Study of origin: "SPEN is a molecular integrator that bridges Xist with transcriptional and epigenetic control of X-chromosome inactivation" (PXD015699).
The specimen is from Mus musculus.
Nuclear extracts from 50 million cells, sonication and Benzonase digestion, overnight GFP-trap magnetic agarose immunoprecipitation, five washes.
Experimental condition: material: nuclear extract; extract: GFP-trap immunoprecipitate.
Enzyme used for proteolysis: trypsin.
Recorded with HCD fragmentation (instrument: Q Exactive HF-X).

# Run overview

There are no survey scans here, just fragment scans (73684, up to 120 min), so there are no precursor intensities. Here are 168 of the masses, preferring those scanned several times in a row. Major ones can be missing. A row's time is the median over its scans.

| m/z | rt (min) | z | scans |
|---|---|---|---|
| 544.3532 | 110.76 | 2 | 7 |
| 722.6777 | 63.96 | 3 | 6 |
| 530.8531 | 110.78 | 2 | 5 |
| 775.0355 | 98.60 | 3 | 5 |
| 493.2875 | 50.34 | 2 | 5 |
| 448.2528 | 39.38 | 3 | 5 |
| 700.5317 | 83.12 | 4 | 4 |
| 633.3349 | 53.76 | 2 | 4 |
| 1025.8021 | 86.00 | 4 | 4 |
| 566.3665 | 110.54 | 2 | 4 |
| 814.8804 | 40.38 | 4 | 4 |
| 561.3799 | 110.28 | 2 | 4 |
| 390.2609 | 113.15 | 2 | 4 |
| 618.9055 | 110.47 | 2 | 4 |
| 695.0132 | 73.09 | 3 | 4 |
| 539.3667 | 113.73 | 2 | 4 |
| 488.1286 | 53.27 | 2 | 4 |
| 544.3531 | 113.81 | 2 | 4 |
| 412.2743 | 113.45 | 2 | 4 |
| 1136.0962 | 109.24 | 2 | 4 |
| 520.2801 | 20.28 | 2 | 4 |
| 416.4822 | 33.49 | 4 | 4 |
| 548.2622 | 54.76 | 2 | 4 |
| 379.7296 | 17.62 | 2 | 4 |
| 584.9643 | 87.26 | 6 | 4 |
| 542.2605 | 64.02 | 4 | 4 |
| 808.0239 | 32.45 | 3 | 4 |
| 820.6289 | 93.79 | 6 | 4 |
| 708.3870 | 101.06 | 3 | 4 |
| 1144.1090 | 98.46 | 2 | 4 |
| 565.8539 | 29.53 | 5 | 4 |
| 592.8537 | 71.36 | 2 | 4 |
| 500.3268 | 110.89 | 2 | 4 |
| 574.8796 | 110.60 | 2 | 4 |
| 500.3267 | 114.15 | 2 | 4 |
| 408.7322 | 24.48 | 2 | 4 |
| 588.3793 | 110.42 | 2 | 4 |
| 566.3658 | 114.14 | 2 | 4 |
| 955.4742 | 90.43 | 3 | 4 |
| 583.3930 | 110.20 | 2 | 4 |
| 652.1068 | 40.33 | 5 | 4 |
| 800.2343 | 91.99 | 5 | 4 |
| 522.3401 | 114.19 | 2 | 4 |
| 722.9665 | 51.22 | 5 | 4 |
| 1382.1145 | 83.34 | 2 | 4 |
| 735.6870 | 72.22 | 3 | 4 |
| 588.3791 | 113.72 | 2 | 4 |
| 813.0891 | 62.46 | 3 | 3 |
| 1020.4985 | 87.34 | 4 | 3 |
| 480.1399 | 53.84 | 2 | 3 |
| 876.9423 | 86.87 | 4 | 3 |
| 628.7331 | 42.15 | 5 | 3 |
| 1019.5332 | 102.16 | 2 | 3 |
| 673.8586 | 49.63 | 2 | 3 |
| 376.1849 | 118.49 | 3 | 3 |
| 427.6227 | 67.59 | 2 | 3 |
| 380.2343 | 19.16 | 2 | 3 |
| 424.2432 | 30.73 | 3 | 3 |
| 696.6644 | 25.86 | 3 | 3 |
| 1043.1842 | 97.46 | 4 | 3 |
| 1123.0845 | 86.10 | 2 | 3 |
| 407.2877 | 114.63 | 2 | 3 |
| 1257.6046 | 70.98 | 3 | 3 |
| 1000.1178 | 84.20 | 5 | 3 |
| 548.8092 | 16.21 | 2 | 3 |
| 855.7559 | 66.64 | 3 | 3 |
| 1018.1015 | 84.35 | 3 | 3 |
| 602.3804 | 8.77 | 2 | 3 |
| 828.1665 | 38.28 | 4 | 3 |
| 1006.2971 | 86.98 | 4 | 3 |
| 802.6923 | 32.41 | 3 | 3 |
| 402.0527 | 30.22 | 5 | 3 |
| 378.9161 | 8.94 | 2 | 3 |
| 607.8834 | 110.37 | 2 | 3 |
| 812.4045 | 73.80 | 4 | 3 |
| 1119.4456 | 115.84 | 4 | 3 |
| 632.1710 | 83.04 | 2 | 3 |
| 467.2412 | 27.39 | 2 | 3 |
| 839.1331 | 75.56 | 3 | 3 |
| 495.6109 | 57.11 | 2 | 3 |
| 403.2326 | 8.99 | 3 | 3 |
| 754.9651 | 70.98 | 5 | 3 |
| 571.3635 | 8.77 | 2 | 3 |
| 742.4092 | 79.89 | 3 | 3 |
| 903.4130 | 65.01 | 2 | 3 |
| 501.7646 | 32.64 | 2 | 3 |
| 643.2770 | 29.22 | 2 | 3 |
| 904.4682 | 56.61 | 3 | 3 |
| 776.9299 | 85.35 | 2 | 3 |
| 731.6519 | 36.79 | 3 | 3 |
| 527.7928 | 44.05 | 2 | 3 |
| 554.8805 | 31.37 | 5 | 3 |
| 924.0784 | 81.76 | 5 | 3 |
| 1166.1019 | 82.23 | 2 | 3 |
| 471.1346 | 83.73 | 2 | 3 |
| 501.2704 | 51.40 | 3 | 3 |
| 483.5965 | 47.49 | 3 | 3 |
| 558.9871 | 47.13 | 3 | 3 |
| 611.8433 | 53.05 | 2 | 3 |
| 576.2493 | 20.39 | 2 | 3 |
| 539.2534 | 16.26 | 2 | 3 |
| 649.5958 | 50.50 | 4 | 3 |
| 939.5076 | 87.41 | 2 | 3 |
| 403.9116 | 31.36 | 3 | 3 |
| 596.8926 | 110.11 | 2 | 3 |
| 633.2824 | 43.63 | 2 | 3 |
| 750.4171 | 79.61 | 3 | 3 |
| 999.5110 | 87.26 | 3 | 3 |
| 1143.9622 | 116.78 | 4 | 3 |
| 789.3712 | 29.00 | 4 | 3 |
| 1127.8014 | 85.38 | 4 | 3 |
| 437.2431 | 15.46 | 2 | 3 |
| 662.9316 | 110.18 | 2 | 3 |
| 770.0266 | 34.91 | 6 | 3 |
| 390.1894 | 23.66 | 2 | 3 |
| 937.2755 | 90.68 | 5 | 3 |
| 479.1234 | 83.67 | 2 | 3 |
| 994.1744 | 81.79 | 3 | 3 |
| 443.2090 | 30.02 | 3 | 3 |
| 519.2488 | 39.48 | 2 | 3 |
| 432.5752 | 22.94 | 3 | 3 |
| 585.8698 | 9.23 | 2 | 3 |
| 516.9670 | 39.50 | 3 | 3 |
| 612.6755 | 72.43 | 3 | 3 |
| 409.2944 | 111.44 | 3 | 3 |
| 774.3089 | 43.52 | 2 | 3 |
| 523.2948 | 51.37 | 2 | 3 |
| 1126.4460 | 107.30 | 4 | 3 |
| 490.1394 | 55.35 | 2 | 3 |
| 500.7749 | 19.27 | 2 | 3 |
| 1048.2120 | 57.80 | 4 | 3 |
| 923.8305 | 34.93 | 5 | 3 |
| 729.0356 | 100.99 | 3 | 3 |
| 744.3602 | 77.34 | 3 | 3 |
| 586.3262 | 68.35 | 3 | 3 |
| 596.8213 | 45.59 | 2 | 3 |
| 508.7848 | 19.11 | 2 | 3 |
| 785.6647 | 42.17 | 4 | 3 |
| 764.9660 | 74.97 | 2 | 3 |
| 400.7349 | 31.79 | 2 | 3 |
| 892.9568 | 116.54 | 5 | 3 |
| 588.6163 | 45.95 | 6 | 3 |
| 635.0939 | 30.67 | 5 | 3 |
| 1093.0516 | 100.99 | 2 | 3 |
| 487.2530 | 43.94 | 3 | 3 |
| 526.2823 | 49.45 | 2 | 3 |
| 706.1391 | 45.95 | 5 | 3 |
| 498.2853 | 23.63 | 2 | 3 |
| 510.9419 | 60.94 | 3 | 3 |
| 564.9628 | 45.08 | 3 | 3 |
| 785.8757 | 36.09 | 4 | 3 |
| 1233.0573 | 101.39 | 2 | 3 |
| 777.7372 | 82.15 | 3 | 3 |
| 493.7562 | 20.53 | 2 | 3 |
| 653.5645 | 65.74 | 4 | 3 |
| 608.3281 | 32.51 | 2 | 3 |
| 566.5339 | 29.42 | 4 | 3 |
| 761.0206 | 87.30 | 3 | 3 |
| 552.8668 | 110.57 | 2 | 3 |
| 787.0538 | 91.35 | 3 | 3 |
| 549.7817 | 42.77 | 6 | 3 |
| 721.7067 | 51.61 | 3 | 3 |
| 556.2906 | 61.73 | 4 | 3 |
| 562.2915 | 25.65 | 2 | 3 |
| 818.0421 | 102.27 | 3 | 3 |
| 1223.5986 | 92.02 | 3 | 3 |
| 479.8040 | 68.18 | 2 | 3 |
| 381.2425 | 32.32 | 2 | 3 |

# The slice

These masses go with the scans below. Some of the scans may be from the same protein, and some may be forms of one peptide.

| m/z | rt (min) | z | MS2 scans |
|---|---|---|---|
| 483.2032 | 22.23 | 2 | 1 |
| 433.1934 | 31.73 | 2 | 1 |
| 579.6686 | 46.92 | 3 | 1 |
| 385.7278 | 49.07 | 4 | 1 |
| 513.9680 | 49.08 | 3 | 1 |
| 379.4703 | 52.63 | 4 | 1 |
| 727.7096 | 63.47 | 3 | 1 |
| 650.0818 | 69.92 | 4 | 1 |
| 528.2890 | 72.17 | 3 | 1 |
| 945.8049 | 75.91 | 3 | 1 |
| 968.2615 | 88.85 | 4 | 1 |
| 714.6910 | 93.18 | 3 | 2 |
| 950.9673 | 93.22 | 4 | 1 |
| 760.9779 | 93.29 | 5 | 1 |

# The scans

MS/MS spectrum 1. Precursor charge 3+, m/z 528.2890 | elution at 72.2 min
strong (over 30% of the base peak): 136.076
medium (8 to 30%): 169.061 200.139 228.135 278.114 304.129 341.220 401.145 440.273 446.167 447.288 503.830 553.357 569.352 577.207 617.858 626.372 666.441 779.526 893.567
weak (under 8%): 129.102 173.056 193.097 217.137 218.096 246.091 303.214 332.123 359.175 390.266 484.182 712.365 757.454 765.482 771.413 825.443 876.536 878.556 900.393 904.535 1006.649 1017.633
Peaks accounted for: y2+ +RK 303.214 | y3+ +H 440.273 | y4+ +I 553.357 | y5+ +L 666.441 | y6+ +L 779.526 | y6++ 390.266 | y7+ +N 893.567 | y7++ 447.288 | y8+ +L 1006.649 | y8++ 503.830 | y9++ +M 569.352 | y10++ +N 626.372 | b2+ +(-17.03)-QG 169.061 | b3+ +Y 332.123 | b4+ +N 446.167 | b5+ +M 577.207 | y1-H2O+ 129.102 | y7-NH3+ 876.536 | y10-NH3++ 617.858 | b8-NH3+ 900.393 | a3+ 304.129 | internal LN-CO 200.139 | internal NM-CO 218.096 | internal LN 228.135 | internal NM 246.091 | internal YN 278.114 | internal LNL 341.220 | internal NML 359.175 | immonium Y 136.076
Call: (-17.03)-QGYNMLNLLIHRK
Confidence in the match: 0.99
From: Pre-mRNA-processing-splicing factor 8 (Prpf8, Q99PV0)

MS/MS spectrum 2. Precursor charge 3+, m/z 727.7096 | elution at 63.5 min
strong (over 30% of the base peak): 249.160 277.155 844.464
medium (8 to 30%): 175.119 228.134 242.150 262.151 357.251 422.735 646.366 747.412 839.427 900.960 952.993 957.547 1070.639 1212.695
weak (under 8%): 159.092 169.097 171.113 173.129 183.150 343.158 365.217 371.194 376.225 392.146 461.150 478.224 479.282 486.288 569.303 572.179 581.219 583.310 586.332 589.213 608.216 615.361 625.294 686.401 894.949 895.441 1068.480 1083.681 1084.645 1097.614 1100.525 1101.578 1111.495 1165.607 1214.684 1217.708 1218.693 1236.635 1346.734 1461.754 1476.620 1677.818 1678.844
Peaks accounted for: y1+ +R 175.119 | y6+ 646.366 | y7+ +T 747.412 | y8+ +P 844.464 | y8++ 422.735 | y9+ +L 957.547 | y9++ 479.282 | y10+ +I 1070.639 | y11+ +F 1217.708 | y12+ +E 1346.734 | y13+ +D 1461.754 | y15+ +DT 1677.818 | y15++ 839.427 | y17++ +VQ 952.993 | b2+ +YL 277.155 | b3+ +V 376.225 | b9+ 1111.495 | y16-NH3++ 894.949 | a2+ 249.160 | internal VQ 228.134 | internal DEF 392.146 | internal DTDE 461.150 | internal PTGANK 569.303
Call: YLVQDTDEFILPTGANKTR
Confidence in the match: 0.99
From: Mitochondrial import inner membrane translocase subunit Tim23 (Timm23, Q9WTQ8)

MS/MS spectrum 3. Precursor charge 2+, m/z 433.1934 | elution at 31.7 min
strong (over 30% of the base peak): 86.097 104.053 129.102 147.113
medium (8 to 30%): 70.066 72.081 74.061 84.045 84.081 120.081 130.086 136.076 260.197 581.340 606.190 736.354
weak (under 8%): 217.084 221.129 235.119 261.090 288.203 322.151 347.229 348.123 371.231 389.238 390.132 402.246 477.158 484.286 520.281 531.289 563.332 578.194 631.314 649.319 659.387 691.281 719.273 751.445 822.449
Peaks accounted for: y1+ +K 147.113 | y2+ +L 260.197 | y3+ +E 389.238 | y4+ +M 520.281 | y5+ +E 649.319 | b5+ 606.190 | b6+ +L 719.273 | y1-H2O+ 129.102 | y1-NH3+ 130.086 | y3-H2O+ 371.231 | y5-H2O+ 631.314 | a5+ 578.194 | a6+ 691.281 | internal EM 261.090 | internal EME 390.132 | immonium E-H2O 84.045 | immonium K-NH3 84.081 | immonium L/I 86.097 | immonium M 104.053
Call: M(+15.99)S(-18.01)EMELK
Confidence in the match: 0.85
Alternatives: M(+15.99)SE(-18.01)MELK - 0.05
Positional isomers that this scan does not fully resolve.
From: Protein PRRC2C (Prrc2c, Q3TLH4)

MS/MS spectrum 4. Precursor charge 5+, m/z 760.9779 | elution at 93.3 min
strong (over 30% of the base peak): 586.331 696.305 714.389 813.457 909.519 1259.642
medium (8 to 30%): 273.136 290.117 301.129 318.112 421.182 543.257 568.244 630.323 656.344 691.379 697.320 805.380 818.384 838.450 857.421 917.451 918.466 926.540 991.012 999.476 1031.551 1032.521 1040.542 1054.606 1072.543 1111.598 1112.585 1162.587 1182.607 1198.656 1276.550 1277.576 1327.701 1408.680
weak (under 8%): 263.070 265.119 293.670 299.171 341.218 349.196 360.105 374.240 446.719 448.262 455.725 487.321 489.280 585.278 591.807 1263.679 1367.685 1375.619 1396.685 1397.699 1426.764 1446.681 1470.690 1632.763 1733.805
Peaks accounted for: y7+ 805.380 | y8+ +L 918.466 | y9+ +I 1031.551 | y10+ +M 1162.587 | y11+ +P 1259.642 | y11++ 630.323 | b4+ 421.182 | b6+ +FQ 696.305 | b8++ +IT 455.725 | b8-H2O++ 446.719
Call: HAPDFQITYCVDPLRQAIAESWPMILDDSNARK
Confidence in the match: 0.90
From: L-threonine 3-dehydrogenase, mitochondrial (Tdh, Q8K3F7)

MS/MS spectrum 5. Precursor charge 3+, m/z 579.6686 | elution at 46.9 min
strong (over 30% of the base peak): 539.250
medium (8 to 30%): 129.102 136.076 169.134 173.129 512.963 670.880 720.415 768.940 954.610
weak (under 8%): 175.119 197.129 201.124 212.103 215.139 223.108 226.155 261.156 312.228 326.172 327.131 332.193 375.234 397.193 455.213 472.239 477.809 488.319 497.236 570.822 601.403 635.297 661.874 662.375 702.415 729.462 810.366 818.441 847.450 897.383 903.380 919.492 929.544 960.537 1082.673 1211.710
Peaks accounted for: y1+ +R 175.119 | y3+ +VT 375.234 | y4+ +I 488.319 | y5+ +I 601.403 | y6+ +Q 729.462 | y8+ +PK 954.610 | y8++ 477.809 | y9+ +Q 1082.673 | y10+ +E 1211.710 | y11++ +E 670.880 | y12++ +V 720.415 | y13++ +P 768.940 | y13+++ 512.963 | b2+ +SL 201.124 | y11-H2O++ 661.874 | a2+ 173.129 | internal PVE 326.172 | internal PVEE 455.213 | y11-H2O++ iso1 662.375
Call: SLPVEEQPKQIIVTR
Confidence in the match: 0.99
From: Pre-mRNA-processing-splicing factor 8 (Prpf8, Q99PV0)
Likely co-fragmented peptide: VVLIVGETGSGK, 2+, precursor 579.84. Ions: b3+ 312.228 | y7+ 635.297 | y9+ 847.450 | y10+ 960.537

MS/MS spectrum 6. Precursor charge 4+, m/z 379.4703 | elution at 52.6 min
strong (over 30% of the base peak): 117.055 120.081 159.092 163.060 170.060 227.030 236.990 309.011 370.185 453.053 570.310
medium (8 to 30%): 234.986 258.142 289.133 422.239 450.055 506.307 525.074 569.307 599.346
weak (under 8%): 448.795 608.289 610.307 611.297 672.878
Peaks accounted for: y7++ 448.795 | y8++ +D 506.307 | y9++ +W 599.346 | y10++ +F 672.878 | immonium F 120.081 | immonium W 159.092
Call: AVFWDIKNRLPR
Confidence in the match: 0.90
From: Pre-mRNA-processing-splicing factor 8 (Prpf8, Q99PV0)

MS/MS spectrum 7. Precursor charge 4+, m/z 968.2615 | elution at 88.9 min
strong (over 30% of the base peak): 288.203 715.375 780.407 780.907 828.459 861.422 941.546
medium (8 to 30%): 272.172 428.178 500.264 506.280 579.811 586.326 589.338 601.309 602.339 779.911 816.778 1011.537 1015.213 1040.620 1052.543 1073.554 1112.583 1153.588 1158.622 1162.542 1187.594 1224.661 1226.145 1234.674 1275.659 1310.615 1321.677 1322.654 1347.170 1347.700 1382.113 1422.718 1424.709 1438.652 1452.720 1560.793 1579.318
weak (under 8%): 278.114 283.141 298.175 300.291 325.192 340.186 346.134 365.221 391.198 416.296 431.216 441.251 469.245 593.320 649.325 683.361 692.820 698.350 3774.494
Peaks accounted for: y2+ +LR 288.203 | y6+ 715.375 | y7+ +I 828.459 | y8+ +L 941.546 | y9+ +V 1040.620 | y10++ +H 589.338 | y11+ +G 1234.674 | y12++ +M 683.361 | y23++ 1224.661 | y23+++ 816.778 | b9+ 1011.537 | b9++ 506.280 | b10+ +F 1158.622 | b10++ 579.811 | b11+ +Y 1321.677 | b12+ +T 1422.718 | b25++ 1347.170 | b29+++ 1052.543 | y12-H2O+ 1347.700 | b6-H2O+ 698.350 | internal PQSD 428.178 | internal FPPV 441.251
Call: MPSRFPPVVFYTPKELGGLGMLSMGHVLIPQSDLR
Confidence in the match: 0.90
From: Pre-mRNA-processing-splicing factor 8 (Prpf8, Q99PV0)

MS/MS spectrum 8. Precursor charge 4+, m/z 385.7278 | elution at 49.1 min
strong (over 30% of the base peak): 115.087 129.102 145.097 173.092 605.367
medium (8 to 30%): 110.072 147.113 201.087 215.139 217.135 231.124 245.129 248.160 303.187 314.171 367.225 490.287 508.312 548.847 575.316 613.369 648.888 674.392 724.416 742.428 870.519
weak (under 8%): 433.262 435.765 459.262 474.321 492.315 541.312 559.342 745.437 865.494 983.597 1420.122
Peaks accounted for: y1+ +K 147.113 | y2+ +T 248.160 | y4+ +FL 508.312 | y5+ +P 605.367 | y5++ 303.187 | y6+ +H 742.428 | y7+ +K 870.519 | y7++ 435.765 | y8+ +L 983.597 | y9++ +L 548.847 | y10++ +E 613.369 | y11++ +A 648.888 | y13+++ +TA 490.287 | b2+ +AT 173.092 | y1-H2O+ 129.102 | y6-H2O+ 724.416 | b9-H2O++ 459.262 | a2+ 145.097 | internal AE 201.087 | internal LT 215.139 | internal PF-CO 217.135 | internal PF 245.129 | internal AEL 314.171 | immonium H 110.072
Call: ATAAELLKHPFLTK
Confidence in the match: 0.99
From: Serine/threonine-protein kinase PAK 4 (Pak4, Q8BTW9)

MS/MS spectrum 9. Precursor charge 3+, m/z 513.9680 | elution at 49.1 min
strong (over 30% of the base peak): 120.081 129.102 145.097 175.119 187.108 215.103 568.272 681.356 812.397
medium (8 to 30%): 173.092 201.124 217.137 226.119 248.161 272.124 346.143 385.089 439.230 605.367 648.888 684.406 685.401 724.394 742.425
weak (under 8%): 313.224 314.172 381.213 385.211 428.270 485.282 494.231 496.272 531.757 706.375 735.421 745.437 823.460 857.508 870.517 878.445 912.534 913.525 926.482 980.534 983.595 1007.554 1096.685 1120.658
The same neutral mass as scan 8, in a different charge state and at about the same time. Shared peaks include scan 8's b2+, y2+, y5+, y6+, y7+, y8+ and y11++.
Peaks accounted for: y2+ +TK 248.161 | y5+ +PFL 605.367 | y6+ +H 742.425 | y7+ +K 870.517 | y8+ +L 983.595 | y9+ +L 1096.685 | y11++ +AE 648.888 | y12++ +A 684.406 | b2+ +AT 173.092 | y1-H2O+ 129.102 | b3-H2O+ 226.119 | a2+ 145.097 | internal AAE 272.124 | internal AEL 314.172 | internal AAEL 385.211 | immonium F 120.081
Call: ATAAELLKHPFLTK
Confidence in the match: 0.99
From: Serine/threonine-protein kinase PAK 4 (Pak4, Q8BTW9)
Likely co-fragmented peptide: DVMLETYR, 2+, precursor 513.75. Ions: y1+ 175.119 | b2+ 215.103 | b3+ 346.143 | y3+ 439.230 | y4+ 568.272 | y5+ 681.356 | y6+ 812.397

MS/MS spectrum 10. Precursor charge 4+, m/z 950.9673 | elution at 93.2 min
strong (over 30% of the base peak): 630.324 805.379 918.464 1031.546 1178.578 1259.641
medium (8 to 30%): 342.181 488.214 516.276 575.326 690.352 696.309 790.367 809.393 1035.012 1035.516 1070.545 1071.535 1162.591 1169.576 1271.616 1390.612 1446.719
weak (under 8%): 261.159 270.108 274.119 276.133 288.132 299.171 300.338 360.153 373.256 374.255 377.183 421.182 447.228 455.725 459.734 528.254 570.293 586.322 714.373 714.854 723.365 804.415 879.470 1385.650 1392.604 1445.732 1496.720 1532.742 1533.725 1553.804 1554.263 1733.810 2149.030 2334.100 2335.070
Same neutral mass as scan 4, in a different charge state and at about the same time. Recurring here: scan 4's b6+, b8++, y7+, y8+, y9+, y10+, y11+ and y11++.
Peaks accounted for: y3+ +ARK 374.255 | y5+ +SN 575.326 | y6+ +D 690.352 | y7+ +D 805.379 | y8+ +L 918.464 | y8++ 459.734 | y9+ +I 1031.546 | y9++ 516.276 | y10+ +M 1162.591 | y11+ +P 1259.641 | y11++ 630.324 | y12+ +W 1445.732 | y12++ 723.365 | y13+ +S 1532.742 | y21+++ 804.415 | y26++ 1496.720 | b4+ 421.182 | b6+ +FQ 696.309 | b7+ +I 809.393 | b8++ +T 455.725 | b12+ 1390.612 | b18++ 1035.012 | b19++ +A 1070.545 | b21++ +ES 1178.578 | b22++ +W 1271.616 | b24++ +PM 1385.650 | y12-NH3++ 714.854 | b9-H2O++ 528.254 | b21-H2O++ 1169.576 | internal SW 274.119 | internal FQ 276.133 | internal PMI 342.181 | internal PDF 360.153 | internal PDFQ 488.214 | internal PMILD 570.293 | b18++ iso1 1035.516
Call: HAPDFQITYCVDPLRQAIAESWPMILDDSNARK
Confidence in the match: 0.99
From: L-threonine 3-dehydrogenase, mitochondrial (Tdh, Q8K3F7)

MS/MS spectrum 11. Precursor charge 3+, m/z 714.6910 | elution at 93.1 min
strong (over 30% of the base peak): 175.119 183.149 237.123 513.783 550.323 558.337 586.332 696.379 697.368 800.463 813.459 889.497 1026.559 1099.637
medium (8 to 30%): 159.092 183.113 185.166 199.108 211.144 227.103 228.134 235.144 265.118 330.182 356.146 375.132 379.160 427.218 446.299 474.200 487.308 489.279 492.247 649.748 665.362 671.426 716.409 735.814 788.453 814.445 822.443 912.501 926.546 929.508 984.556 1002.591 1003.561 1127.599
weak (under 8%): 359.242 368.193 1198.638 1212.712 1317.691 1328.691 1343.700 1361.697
Peaks accounted for: y1+ +R 175.119 | y3+ +AL 359.242 | y5+ +AQ 558.337 | y6+ +L 671.426 | y7+ +E 800.463 | y8+ +E 929.508 | y9+ +P 1026.559 | y9++ 513.783 | y10+ +T 1127.599 | y12+ +SF 1361.697 | b2+ +TY 265.118 | b3+ +N 379.160 | b4+ +I 492.247 | y12-H2O+ 1343.700 | a2+ 237.123 | internal PEE 356.146
Call: TYNISAMSFTPEELAQALR
Confidence in the match: 0.99
From: L-threonine 3-dehydrogenase, mitochondrial (Tdh, Q8K3F7)

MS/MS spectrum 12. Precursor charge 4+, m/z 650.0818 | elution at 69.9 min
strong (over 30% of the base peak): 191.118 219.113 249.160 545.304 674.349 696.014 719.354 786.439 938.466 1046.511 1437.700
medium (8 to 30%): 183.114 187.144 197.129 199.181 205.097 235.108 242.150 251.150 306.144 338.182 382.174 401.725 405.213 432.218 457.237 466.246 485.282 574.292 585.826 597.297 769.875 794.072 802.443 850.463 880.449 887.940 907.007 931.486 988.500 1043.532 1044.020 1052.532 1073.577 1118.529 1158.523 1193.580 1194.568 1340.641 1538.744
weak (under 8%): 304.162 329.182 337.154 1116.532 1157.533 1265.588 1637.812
Peaks accounted for: y2+ +ER 304.162 | y3+ +Q 432.218 | y4+ +L 545.304 | y5+ +E 674.349 | y6+ +K 802.443 | y6++ 401.725 | y7+ +E 931.486 | y7++ 466.246 | y8+ +D 1046.511 | y9+ +F 1193.580 | y9++ 597.297 | y10+ +F 1340.641 | y11+ +P 1437.700 | y11++ 719.354 | y12+ +T 1538.744 | y12++ 769.875 | y13+ +V 1637.812 | y14++ +H 887.940 | y15++ +T 938.466 | b2+ +FA 219.113 | b3+ +Y 382.174 | y7-H2O++ 457.237 | a2+ 191.118 | internal AY 235.108 | internal IQ 242.150 | internal QVT 329.182 | internal VTH 338.182 | internal YIQ 405.213
Call: FAYIQVTHVTPFFDEKELQER
Confidence in the match: 0.99
From: Dedicator of cytokinesis 9 (Dock9, E9QMR2)

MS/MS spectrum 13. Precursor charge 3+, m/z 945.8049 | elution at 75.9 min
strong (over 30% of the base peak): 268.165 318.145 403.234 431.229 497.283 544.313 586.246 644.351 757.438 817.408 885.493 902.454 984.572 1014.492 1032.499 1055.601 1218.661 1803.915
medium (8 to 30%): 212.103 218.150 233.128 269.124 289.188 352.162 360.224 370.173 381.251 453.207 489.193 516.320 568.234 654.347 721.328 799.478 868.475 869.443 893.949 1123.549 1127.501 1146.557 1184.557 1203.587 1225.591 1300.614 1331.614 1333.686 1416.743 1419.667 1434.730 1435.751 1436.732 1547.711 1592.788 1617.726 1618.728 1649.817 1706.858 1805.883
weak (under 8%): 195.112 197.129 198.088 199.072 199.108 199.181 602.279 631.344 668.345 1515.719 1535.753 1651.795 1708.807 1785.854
Peaks accounted for: y2+ +AK 218.150 | y3+ +A 289.188 | y4+ +A 360.224 | y5+ +H 497.283 | y6+ +F 644.351 | y7+ +I 757.438 | y8+ +Q 885.493 | y9+ +V 984.572 | y10+ +A 1055.601 | y11+ +Y 1218.661 | y12+ +D 1333.686 | y13+ +T 1434.730 | y16+ +GGT 1649.817 | y17+ +G 1706.858 | y18+ +P 1803.915 | y18++ 902.454 | y23++ 1146.557 | b3+ +YPG 318.145 | b4+ +I 431.229 | b5+ +I 544.313 | b6+ +S 631.344 | b8+ +AD 817.408 | b10+ +SQ 1032.499 | b14+ 1300.614 | b17+ +TTD 1617.726 | y8-NH3+ 868.475 | y18-NH3++ 893.949 | b10-H2O+ 1014.492 | b13-H2O+ 1225.591 | a2+ 233.128 | a4+ 403.234 | a5+ 516.320 | internal PGG 212.103 | internal PGI 268.165 | internal PGGG 269.124 | internal SQPG 370.173 | internal PGII 381.251
Call: YPGIISADSQPGGGTTDYAVQIFHAAAK
Confidence in the match: 0.98
From: L-threonine 3-dehydrogenase, mitochondrial (Tdh, Q8K3F7)

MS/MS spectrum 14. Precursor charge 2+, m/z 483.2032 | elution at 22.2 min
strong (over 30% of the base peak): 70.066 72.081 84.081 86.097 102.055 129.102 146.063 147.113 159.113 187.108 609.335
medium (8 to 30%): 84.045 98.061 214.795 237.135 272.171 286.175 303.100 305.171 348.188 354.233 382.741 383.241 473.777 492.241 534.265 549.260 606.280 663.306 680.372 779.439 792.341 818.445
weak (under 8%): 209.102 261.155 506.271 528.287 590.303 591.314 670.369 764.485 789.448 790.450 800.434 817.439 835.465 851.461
Peaks accounted for: y1+ +K 147.113 | y2+ +N 261.155 | y3+ +S 348.188 | y5+ +GS 492.241 | y6+ +G 549.260 | y7+ +G 606.280 | y8+ +G 663.306 | y9+ +E 792.341 | b2+ +(+42.01)-ME 303.100 | y1-H2O+ 129.102 | a1+ 146.063 | immonium E-H2O 84.045 | immonium K-NH3 84.081 | immonium E 102.055
Call: (+42.01)-MEGGGGSSNK
Confidence in the match: 0.99
From: a variant or close relative of Mitochondrial import inner membrane translocase subunit Tim23 (Timm23, Q9WTQ8)
Likely co-fragmented peptide: SVVAPEHVK, 2+, precursor 483.27. Ions: b2+ 187.108 | b3+ 286.175 | y3+ 383.241 | y5+ 609.335 | y6+ 680.372 | y7+ 779.439

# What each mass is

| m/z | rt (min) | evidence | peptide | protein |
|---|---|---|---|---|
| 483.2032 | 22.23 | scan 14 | (+42.01)-MEGGGGSSNK | a variant or close relative of Timm23 |
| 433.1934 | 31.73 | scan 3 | M(+15.99)S(-18.01)EMELK (site uncertain) | Prrc2c |
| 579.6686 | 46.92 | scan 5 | SLPVEEQPKQIIVTR | Prpf8 |
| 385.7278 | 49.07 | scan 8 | ATAAELLKHPFLTK | Pak4 |
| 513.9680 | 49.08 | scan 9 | ATAAELLKHPFLTK | Pak4 |
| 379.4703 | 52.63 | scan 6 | AVFWDIKNRLPR | Prpf8 |
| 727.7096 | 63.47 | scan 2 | YLVQDTDEFILPTGANKTR | Timm23 |
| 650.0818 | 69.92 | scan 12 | FAYIQVTHVTPFFDEKELQER | Dock9 |
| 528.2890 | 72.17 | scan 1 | (-17.03)-QGYNMLNLLIHRK | Prpf8 |
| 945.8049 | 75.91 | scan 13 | YPGIISADSQPGGGTTDYAVQIFHAAAK | Tdh |
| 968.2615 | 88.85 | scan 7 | MPSRFPPVVFYTPKELGGLGMLSMGHVLIPQSDLR | Prpf8 |
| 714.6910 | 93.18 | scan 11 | TYNISAMSFTPEELAQALR | Tdh |
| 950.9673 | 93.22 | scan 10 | HAPDFQITYCVDPLRQAIAESWPMILDDSNARK | Tdh |
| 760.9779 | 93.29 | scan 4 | HAPDFQITYCVDPLRQAIAESWPMILDDSNARK | Tdh |

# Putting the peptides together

- Scans 1, 5, 6 and 7: 4 peptides of Pre-mRNA-processing-splicing factor 8 (Prpf8, Q99PV0). These scans cover residues 499-511, 1152-1163, 1307-1341 and 1851-1865 of its 2335 residues.
- Scans 2 and 14: 2 peptides of Mitochondrial import inner membrane translocase subunit Tim23 (Timm23, Q9WTQ8) or of its close relatives.
- Scans 4, 10, 11 and 13: 3 peptides of L-threonine 3-dehydrogenase, mitochondrial (Tdh, Q8K3F7). These scans cover residues 222-249, 290-308 and 310-342 of its 373 residues.